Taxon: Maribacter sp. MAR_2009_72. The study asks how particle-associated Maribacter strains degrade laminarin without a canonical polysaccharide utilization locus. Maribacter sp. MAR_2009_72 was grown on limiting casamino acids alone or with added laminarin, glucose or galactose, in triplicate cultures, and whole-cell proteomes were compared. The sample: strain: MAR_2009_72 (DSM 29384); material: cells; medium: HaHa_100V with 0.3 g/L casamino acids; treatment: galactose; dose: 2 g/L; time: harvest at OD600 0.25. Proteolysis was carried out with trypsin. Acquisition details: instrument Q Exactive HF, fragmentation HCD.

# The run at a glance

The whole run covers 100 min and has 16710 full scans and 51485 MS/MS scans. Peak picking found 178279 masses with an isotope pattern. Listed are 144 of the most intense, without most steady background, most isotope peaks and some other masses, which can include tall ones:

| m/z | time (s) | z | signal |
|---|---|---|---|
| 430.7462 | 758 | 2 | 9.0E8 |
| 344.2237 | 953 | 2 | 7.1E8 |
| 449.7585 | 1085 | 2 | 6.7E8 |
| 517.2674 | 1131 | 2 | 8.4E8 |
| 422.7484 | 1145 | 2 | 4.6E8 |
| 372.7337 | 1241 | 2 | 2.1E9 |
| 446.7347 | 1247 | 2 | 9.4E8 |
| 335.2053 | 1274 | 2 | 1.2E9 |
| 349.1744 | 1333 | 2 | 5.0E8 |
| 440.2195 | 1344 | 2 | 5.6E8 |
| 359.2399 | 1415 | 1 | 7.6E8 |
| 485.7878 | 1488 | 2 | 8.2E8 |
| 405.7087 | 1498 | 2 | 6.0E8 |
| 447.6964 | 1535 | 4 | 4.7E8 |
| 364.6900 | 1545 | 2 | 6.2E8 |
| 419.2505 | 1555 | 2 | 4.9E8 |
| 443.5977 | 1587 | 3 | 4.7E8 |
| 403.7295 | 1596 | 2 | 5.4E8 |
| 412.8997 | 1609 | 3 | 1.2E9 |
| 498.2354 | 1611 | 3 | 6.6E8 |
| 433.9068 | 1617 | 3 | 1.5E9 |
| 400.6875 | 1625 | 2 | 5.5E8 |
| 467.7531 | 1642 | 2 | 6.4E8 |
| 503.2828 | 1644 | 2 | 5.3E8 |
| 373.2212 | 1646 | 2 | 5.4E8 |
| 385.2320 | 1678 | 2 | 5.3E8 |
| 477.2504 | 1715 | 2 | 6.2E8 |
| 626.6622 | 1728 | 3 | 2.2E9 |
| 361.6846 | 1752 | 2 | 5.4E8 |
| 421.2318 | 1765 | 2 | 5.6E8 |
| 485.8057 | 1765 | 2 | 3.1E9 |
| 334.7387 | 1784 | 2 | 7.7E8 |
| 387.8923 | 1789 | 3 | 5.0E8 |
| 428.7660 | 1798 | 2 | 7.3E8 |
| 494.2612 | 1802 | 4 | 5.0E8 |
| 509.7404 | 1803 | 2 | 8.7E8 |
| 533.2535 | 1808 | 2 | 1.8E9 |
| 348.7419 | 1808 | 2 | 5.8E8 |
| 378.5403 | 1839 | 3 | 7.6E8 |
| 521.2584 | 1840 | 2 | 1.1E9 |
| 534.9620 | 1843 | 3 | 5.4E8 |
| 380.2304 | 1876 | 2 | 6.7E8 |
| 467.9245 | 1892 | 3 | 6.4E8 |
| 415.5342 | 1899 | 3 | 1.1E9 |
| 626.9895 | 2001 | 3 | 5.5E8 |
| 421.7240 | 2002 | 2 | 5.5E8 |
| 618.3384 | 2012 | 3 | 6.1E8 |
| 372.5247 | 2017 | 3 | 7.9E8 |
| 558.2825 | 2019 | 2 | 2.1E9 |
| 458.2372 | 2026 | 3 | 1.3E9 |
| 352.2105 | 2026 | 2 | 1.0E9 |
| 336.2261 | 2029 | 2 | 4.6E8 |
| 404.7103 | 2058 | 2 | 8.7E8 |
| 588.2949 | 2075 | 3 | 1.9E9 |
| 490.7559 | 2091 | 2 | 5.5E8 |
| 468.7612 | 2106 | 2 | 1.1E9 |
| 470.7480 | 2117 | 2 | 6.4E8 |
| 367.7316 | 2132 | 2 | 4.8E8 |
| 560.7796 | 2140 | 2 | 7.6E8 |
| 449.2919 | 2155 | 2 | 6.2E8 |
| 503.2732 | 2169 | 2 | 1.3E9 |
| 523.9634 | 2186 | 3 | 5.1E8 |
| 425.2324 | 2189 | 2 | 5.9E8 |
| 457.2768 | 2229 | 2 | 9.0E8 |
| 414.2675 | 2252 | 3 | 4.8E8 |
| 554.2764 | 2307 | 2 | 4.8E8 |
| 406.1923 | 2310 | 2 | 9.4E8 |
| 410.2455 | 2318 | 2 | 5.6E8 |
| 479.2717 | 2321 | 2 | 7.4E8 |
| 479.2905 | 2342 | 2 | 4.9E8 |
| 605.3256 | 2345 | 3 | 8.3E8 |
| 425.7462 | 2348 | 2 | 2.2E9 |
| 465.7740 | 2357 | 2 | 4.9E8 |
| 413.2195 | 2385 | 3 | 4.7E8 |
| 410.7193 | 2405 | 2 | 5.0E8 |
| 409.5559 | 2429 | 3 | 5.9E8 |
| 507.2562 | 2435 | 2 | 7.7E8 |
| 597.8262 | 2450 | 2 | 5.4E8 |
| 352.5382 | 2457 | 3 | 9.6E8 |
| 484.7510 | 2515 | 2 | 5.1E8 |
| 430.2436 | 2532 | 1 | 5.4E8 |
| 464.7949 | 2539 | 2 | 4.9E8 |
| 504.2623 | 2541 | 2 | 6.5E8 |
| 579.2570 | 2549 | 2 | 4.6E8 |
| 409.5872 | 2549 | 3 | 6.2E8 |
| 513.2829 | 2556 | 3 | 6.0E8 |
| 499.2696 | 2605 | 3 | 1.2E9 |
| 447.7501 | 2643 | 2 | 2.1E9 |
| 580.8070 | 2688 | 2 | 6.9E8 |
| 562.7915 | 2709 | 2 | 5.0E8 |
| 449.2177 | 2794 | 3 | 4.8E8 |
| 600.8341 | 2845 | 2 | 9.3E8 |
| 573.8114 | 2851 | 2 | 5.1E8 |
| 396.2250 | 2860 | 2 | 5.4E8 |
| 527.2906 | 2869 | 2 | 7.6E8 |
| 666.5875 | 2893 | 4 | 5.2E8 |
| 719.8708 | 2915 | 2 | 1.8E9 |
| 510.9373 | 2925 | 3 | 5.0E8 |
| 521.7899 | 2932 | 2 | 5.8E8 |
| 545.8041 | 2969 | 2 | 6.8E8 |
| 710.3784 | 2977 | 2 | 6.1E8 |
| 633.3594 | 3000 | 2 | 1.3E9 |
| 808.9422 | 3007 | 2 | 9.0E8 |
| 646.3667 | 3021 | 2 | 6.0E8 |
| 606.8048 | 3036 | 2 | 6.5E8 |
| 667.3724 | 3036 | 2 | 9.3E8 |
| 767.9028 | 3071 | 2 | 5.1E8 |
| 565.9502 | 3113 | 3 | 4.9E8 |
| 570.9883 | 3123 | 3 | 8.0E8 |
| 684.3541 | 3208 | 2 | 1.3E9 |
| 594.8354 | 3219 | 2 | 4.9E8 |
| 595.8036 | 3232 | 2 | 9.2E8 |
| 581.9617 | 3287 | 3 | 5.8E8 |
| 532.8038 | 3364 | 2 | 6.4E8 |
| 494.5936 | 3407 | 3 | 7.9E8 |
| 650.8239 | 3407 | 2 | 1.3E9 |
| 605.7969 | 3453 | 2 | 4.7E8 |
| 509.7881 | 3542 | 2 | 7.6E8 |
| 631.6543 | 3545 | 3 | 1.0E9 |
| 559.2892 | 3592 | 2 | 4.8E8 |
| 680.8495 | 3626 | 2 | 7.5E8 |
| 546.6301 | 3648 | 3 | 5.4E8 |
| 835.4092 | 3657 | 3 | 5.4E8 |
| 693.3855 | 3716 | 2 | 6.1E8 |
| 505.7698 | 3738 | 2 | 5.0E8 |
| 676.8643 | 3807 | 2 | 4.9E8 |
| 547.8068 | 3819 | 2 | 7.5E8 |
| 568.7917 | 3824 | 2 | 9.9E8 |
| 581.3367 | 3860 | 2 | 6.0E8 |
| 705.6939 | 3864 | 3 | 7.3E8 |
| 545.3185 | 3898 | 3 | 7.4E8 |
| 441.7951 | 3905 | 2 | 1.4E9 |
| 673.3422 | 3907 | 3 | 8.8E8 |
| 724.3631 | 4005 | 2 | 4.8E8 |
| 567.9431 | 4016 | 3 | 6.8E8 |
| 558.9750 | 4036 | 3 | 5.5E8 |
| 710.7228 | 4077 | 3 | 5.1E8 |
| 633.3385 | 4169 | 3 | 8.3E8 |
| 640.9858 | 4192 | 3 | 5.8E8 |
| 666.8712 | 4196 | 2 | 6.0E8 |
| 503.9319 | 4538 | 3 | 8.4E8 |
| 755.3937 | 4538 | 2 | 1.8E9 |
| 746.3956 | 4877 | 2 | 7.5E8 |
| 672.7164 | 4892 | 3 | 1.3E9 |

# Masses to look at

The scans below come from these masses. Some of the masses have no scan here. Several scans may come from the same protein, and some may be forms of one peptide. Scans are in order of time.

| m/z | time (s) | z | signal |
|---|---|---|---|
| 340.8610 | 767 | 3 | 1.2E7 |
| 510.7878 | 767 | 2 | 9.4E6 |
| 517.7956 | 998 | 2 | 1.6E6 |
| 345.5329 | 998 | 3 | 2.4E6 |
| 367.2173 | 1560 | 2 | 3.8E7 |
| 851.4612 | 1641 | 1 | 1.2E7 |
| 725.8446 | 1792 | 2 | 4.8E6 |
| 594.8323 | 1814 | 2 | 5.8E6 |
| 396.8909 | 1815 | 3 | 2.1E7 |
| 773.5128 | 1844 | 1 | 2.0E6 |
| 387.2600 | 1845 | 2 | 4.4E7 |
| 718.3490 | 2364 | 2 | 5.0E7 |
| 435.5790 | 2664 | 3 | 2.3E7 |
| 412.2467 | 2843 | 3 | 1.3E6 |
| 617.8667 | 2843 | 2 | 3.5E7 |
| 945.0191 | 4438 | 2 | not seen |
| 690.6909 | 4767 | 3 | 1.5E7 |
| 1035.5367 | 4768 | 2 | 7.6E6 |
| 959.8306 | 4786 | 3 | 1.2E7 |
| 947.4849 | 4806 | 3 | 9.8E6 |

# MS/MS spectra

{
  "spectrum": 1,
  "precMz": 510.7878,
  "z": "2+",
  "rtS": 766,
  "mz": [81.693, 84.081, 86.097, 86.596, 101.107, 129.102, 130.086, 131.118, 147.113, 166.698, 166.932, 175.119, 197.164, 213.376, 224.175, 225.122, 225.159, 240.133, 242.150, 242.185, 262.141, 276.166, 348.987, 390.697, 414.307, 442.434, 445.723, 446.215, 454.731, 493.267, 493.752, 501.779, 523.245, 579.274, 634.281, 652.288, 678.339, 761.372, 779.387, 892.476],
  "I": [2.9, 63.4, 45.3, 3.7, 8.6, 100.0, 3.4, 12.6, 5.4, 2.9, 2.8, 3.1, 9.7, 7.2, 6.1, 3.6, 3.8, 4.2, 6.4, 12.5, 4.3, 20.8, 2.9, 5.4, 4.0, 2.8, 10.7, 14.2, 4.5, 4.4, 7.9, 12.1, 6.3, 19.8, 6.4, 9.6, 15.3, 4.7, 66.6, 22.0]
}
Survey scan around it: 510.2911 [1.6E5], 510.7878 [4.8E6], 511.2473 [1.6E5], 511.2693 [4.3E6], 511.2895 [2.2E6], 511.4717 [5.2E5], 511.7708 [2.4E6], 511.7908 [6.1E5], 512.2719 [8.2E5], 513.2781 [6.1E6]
Potential peptides:
1. KLTVSSETR: 98%
Marked peaks: imm K-NH3 (84.08) | imm L/I (86.10) | a1 (101.11) | y1 (175.12) | b2-H2O (224.18) | b2-NH3 (225.16) | b2 (242.19) | y2 (276.17) | p-H2O^2 (501.78) | y5 (579.27) | y6 (678.34) | y7-H2O (761.37) | y7 (779.39) | y8 (892.48)

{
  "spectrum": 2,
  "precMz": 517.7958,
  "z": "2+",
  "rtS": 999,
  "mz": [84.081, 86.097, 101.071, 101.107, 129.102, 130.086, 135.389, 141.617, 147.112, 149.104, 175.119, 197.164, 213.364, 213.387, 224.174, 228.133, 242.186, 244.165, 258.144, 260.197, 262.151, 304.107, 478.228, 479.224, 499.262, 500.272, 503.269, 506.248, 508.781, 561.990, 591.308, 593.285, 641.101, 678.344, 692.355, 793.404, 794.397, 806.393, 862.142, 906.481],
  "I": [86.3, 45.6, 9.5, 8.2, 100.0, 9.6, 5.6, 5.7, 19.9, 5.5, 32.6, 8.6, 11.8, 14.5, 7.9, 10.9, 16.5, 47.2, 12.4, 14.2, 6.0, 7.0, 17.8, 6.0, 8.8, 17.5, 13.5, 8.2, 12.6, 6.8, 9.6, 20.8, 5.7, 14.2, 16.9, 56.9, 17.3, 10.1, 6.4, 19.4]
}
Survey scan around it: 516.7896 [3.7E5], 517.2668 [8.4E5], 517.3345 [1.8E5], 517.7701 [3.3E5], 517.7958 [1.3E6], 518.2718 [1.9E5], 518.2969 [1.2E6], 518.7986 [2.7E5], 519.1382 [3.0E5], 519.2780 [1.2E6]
Against scan 1, the neutral mass is about 14.02 Da heavier. Shared peaks include scan 1's b2 and y1. Shifted by that mass: scan 1's y5 to 593.29, y6 to 692.36, y7 to 793.40, y8 to 906.48.
Potential peptides:
1. KLTVSSE(me)TR: 85%
2. something unlisted: 15%
Marked peaks: imm K-NH3 (84.08) | imm L/I (86.10) | a1 (101.11) | y1 (175.12) | b2-H2O (224.17) | b2 (242.19) | y4 (506.25) | p-H2O^2 (508.78) | y5 (593.29) | y6 (692.36) | y7 (793.40) | y8 (906.48)

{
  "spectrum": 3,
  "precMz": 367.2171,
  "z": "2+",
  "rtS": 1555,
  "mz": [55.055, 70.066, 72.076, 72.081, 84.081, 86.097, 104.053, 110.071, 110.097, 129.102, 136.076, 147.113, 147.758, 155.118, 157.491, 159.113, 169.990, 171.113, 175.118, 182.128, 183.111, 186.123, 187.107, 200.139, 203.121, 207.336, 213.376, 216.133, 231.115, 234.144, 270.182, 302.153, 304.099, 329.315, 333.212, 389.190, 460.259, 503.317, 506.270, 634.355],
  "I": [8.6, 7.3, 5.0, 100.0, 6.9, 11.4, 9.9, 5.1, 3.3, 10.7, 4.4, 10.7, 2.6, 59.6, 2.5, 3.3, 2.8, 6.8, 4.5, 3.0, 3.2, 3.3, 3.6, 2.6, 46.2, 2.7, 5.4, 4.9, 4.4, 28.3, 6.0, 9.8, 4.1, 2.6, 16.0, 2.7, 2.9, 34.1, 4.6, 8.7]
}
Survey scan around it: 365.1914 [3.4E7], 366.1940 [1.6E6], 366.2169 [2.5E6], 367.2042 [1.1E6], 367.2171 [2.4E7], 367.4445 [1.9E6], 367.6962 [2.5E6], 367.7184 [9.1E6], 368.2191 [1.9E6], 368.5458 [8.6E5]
Potential peptides:
1. VMGIVSK: 80%
2. something unlisted: 20%
Protein: Glutamyl-tRNA amidotransferase (SAMN05192540_0335, A0A1H4JGQ9, Maribacter dokdonensis), if the peptide is right
Marked peaks: imm V (72.08) | imm K-NH3 (84.08) | imm L/I (86.10) | imm M (104.05) | y1-H2O (129.10) | y1 (147.11) | int VS-CO (159.11) | int GI (171.11) | int VS (187.11) | a2 (203.12) | y2-H2O (216.13) | b2 (231.12) | y2 (234.14) | int GIV (270.18) | int MGI (302.15) | y3 (333.21) | y5 (503.32) | y6 (634.36)

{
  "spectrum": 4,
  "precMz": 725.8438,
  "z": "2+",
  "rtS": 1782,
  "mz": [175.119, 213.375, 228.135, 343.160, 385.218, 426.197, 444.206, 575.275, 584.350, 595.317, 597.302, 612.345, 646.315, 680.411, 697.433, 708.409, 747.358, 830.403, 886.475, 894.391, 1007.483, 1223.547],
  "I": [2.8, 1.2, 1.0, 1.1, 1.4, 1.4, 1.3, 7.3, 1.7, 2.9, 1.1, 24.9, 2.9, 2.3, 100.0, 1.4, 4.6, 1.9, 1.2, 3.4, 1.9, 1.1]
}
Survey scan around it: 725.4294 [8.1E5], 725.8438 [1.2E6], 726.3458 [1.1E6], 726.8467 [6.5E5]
Potential peptides:
1. INDTLM(ox)TAPTSDR: 99%
Marked peaks: y1 (175.12) | b2 (228.14) | b3 (343.16) | b4-H2O (426.20) | b4 (444.21) | y5 (575.28) | y6 (646.32) | y7 (747.36) | y8-CH4SO (830.40) | y8 (894.39) | y9 (1007.48) | y11 (1223.55)

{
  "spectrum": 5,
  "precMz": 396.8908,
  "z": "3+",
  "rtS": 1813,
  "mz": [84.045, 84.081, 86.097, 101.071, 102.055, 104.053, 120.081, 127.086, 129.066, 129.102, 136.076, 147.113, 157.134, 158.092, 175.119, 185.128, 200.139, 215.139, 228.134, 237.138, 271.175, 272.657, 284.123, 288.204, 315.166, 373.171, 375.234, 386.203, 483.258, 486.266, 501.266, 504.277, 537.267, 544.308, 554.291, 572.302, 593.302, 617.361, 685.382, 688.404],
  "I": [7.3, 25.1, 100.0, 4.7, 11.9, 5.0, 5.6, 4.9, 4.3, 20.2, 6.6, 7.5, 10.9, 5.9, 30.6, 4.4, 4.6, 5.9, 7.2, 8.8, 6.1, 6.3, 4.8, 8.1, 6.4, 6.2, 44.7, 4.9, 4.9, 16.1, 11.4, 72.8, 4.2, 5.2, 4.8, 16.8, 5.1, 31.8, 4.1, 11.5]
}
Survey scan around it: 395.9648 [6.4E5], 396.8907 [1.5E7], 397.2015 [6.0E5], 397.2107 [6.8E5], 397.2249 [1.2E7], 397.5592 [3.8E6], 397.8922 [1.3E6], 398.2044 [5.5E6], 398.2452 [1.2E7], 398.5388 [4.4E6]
Potential peptides:
1. AKDSVALESLR: 98%
Protein: Glutamyl-tRNA amidotransferase (SAMN05192540_0335, A0A1H4JGQ9, Maribacter dokdonensis)
Marked peaks: imm E-H2O (84.05) | imm K-NH3 (84.08) | imm L/I (86.10) | imm E (102.06) | int AL-CO (157.13) | y1-NH3 (158.09) | y1 (175.12) | int AL (185.13) | b2 (200.14) | y2-NH3 (271.18) | y2 (288.20) | b3 (315.17) | int DSVA (373.17) | y3 (375.23) | b5-H2O (483.26) | y4-H2O (486.27) | b5 (501.27) | y4 (504.28) | a6 (544.31) | b6-H2O (554.29) | b6 (572.30) | y5 (617.36) | b7 (685.38) | y6 (688.40)

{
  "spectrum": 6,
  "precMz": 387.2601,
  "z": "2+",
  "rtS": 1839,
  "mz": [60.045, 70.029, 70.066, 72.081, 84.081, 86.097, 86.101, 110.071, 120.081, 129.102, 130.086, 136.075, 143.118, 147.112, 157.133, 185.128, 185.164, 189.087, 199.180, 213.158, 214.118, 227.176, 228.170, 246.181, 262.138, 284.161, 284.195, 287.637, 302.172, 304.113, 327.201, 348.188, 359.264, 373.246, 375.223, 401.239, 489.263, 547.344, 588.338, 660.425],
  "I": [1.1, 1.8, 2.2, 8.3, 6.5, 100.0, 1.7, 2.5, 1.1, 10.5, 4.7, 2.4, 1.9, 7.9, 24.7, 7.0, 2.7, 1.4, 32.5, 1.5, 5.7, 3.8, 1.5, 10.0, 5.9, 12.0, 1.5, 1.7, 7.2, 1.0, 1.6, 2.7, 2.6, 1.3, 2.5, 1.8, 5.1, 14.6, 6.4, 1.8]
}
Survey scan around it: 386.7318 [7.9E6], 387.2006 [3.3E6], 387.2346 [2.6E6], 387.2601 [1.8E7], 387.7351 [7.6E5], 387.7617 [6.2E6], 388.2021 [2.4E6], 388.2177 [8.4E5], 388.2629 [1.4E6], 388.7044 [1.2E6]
Potential peptides:
1. LISTIVK: 90%
Protein: Glutamyl-tRNA amidotransferase (SAMN05192540_0335, A0A1H4JGQ9, Maribacter dokdonensis)
Marked peaks: imm S (60.05) | imm V (72.08) | imm K-NH3 (84.08) | imm L/I (86.10) | y1-H2O (129.10) | y1-NH3 (130.09) | y1 (147.11) | int IV-CO (185.16) | int ST (189.09) | a2 (199.18) | int IV (213.16) | b2 (227.18) | y2-H2O (228.17) | y2 (246.18) | int IST-H2O (284.16) | int IST (302.17) | y3 (359.26) | int STIV (401.24) | y5 (547.34) | y6 (660.43)

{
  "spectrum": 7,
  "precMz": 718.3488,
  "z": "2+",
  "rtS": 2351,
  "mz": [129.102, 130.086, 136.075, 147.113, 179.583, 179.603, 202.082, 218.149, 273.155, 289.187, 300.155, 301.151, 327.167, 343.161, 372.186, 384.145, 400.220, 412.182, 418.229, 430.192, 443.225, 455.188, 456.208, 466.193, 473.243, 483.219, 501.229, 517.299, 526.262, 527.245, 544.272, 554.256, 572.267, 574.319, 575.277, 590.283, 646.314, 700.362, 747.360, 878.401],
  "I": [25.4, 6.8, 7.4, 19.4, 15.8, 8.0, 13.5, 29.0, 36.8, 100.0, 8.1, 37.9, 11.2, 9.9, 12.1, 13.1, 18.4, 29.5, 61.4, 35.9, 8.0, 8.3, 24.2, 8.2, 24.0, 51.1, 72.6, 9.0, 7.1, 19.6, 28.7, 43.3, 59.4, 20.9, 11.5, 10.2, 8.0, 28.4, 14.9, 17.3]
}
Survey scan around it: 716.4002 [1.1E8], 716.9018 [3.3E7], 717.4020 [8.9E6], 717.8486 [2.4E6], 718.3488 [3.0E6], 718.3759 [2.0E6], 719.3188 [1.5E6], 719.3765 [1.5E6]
Potential peptides:
1. INDTLMTAPTSDR picked at isotope +1: 80%
2. something unlisted: 20%
Marked peaks: b3 (343.16) | y5 (575.28) | y6 (646.31) | y7 (747.36) | y8 (878.40)

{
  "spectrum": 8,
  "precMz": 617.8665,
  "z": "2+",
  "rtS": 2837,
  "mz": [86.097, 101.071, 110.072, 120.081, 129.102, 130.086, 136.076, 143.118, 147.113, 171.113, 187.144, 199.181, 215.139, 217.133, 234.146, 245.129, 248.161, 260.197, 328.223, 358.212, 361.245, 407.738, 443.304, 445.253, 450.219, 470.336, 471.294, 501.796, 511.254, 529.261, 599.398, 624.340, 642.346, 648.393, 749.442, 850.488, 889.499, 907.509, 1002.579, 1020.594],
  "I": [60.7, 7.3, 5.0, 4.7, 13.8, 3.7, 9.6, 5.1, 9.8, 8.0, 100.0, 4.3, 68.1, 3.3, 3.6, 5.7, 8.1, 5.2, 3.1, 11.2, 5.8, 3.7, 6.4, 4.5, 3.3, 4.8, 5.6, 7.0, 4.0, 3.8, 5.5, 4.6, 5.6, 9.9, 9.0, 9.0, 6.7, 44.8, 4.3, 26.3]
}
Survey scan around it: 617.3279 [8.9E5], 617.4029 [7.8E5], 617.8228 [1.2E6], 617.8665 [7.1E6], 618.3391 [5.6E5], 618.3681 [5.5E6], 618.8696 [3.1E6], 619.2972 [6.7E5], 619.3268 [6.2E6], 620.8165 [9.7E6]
Potential peptides:
1. TLIGTTSSLITK: 99%
Marked peaks: imm L/I (86.10) | y1-H2O (129.10) | y1-NH3 (130.09) | int IG-CO (143.12) | y1 (147.11) | int IG (171.11) | a2 (187.14) | b2 (215.14) | y2 (248.16) | b3 (328.22) | y3 (361.25) | y9-H2O^2 (445.25) | y10-H2O^2 (501.80) | y6 (648.39) | y7 (749.44) | y8 (850.49) | y9-H2O (889.50) | y9 (907.51) | y10-H2O (1002.58) | y10 (1020.59)

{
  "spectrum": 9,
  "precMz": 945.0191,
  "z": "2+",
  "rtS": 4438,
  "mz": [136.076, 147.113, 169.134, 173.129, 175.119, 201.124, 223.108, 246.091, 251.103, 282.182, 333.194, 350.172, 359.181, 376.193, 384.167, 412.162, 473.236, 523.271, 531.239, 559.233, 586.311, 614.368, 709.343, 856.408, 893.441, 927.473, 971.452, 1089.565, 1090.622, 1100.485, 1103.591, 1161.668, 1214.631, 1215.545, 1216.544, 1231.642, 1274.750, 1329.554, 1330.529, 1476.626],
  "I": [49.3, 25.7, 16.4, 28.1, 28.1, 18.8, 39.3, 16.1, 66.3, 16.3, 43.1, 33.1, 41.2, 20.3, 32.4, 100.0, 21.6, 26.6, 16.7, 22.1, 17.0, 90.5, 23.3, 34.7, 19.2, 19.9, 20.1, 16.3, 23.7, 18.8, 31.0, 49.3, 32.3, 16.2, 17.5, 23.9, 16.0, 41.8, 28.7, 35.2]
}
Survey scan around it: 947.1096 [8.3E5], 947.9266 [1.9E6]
Potential peptides:
1. SYVYTIANNLYLNVIK picked at isotope +1: 85%
2. something unlisted: 15%
Marked peaks: imm Y (136.08) | y1 (147.11) | a2 (223.11) | b2 (251.10) | b3 (350.17) | y9 (1090.62) | y10 (1161.67) | y11 (1274.75)

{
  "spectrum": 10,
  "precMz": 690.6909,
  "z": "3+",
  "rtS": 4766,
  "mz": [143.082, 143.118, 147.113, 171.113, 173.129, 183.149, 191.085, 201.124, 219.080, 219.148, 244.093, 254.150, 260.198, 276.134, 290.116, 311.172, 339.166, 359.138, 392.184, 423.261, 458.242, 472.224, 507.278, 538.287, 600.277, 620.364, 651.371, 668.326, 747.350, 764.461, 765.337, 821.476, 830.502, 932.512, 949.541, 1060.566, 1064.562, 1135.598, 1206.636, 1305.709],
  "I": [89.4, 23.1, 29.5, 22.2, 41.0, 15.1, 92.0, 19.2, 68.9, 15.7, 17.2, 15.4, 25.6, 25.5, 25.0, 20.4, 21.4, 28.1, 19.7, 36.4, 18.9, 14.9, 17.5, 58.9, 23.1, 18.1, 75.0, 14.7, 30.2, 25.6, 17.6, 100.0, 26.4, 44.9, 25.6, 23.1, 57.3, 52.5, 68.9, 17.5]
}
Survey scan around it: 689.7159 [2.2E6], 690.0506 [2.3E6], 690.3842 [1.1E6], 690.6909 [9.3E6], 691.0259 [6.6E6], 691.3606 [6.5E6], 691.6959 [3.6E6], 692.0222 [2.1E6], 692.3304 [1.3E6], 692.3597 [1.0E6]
Potential peptides:
1. SMASIGAFVAADQGIIDYLK: 99%
Marked peaks: int AA (143.08) | int IG-CO (143.12) | y1 (147.11) | int IG (171.11) | int SI-CO (173.13) | a2 (191.09) | int SI (201.12) | b2 (219.08) | int DQ (244.09) | y2 (260.20) | int GAF (276.13) | b3 (290.12) | b4-H2O (359.14) | int IDY (392.18) | y3 (423.26) | b5-H2O (472.22) | y4 (538.29) | b7-H2O (600.28) | y5 (651.37) | b8-H2O (747.35) | y6 (764.46) | y7 (821.48) | y8-NH3 (932.51) | y8 (949.54) | y9 (1064.56) | y10 (1135.60) | y11 (1206.64) | y12 (1305.71)

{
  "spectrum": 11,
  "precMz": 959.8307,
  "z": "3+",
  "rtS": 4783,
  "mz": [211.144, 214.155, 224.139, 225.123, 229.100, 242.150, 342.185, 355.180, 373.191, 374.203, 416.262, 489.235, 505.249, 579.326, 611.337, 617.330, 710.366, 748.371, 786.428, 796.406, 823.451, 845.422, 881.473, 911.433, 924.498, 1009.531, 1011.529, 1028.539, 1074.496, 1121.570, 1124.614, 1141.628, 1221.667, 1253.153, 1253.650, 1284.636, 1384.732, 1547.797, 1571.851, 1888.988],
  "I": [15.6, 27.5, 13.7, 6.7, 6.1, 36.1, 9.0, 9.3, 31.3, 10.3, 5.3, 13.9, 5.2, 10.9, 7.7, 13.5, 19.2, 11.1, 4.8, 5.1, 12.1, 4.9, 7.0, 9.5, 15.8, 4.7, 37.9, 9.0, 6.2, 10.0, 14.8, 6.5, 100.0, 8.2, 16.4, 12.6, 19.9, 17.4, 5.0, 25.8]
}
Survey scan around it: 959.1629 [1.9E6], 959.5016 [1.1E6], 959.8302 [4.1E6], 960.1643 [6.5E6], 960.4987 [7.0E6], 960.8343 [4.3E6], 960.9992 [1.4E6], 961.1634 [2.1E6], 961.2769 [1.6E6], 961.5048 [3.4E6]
Potential peptides:
1. QLMPIYDKPMIYYPLSTLMYAGIR: 99%
Marked peaks: int PI (211.14) | a2 (214.16) | b2-H2O (224.14) | b2-NH3 (225.12) | int MP (229.10) | b2 (242.15) | int LMP (342.19) | b3-H2O (355.18) | b3 (373.19) | y4 (416.26) | int PIYD (489.24) | int MPIY (505.25) | y5 (579.33) | y11^2 (611.34) | int PIYDK (617.33) | y6 (710.37) | y7 (823.45) | y8 (924.50) | y9 (1011.53) | y10 (1124.61) | y11 (1221.67) | y21^2 (1253.15) | y21^2+i (1253.65) | y12 (1384.73) | y13 (1547.80) | y16 (1888.99)

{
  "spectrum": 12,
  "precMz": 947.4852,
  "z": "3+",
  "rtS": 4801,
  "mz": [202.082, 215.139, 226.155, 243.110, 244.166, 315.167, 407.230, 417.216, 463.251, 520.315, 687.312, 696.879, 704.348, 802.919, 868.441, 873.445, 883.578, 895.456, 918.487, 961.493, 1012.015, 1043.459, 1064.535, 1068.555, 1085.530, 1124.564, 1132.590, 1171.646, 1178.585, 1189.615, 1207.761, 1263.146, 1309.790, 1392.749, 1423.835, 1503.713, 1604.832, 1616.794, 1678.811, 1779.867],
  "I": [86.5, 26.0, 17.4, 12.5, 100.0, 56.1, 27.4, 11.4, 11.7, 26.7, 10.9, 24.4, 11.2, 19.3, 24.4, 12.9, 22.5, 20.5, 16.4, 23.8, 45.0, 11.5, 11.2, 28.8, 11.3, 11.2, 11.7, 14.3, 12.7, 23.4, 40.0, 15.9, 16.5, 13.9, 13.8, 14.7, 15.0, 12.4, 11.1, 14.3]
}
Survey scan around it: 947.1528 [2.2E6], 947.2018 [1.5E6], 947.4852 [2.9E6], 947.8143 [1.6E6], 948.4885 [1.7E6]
Potential peptides:
1. SNLFNQLTSVMPDLRLDYPDIYPK picked at isotope +1: 99%
Marked peaks: b2 (202.08) | int LT (215.14) | y2-H2O (226.16) | int NQ (243.11) | y2 (244.17) | b3 (315.17) | y3 (407.23) | y4 (520.32) | b6-NH3 (687.31) | y11^2 (696.88) | y13^2 (802.92) | y14^2 (868.44) | y7 (895.46) | y16^2 (961.49) | y17^2 (1012.02) | y18^2 (1068.56) | y19^2 (1132.59) | y20^2 (1189.62) | y21^2 (1263.15) | y11 (1392.75) | y13 (1604.83)

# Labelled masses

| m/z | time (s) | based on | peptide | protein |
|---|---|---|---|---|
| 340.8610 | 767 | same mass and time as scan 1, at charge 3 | KLTVSSETR | - |
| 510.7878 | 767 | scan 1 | KLTVSSETR | - |
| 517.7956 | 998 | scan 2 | KLTVSSE(me)TR | - |
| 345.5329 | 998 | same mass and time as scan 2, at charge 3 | KLTVSSE(me)TR | - |
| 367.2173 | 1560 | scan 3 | VMGIVSK (uncertain) | Glutamyl-tRNA amidotransferase (A0A1H4JGQ9), if the peptide is right |
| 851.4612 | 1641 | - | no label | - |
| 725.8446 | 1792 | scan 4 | INDTLM(ox)TAPTSDR | - |
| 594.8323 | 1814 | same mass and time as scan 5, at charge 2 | AKDSVALESLR | Glutamyl-tRNA amidotransferase (A0A1H4JGQ9) |
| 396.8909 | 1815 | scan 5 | AKDSVALESLR | Glutamyl-tRNA amidotransferase (A0A1H4JGQ9) |
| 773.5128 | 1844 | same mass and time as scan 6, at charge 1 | LISTIVK | Glutamyl-tRNA amidotransferase (A0A1H4JGQ9) |
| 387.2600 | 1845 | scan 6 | LISTIVK | Glutamyl-tRNA amidotransferase (A0A1H4JGQ9) |
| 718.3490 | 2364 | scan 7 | INDTLMTAPTSDR picked at isotope +1 (uncertain) | - |
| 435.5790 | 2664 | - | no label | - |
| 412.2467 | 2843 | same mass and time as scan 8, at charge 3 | TLIGTTSSLITK | - |
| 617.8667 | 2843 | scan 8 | TLIGTTSSLITK | - |
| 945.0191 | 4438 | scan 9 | SYVYTIANNLYLNVIK picked at isotope +1 | - |
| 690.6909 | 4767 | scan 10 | SMASIGAFVAADQGIIDYLK | - |
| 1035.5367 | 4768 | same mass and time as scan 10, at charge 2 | SMASIGAFVAADQGIIDYLK | - |
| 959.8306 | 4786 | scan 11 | QLMPIYDKPMIYYPLSTLMYAGIR | - |
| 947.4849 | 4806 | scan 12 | SNLFNQLTSVMPDLRLDYPDIYPK picked at isotope +1 | - |

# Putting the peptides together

- Scans 5 and 6: 2 peptides of Glutamyl-tRNA amidotransferase (SAMN05192540_0335, A0A1H4JGQ9, Maribacter dokdonensis). These scans cover residues 17-27 and 137-143 of its 147 residues. Scan 3 may belong here too.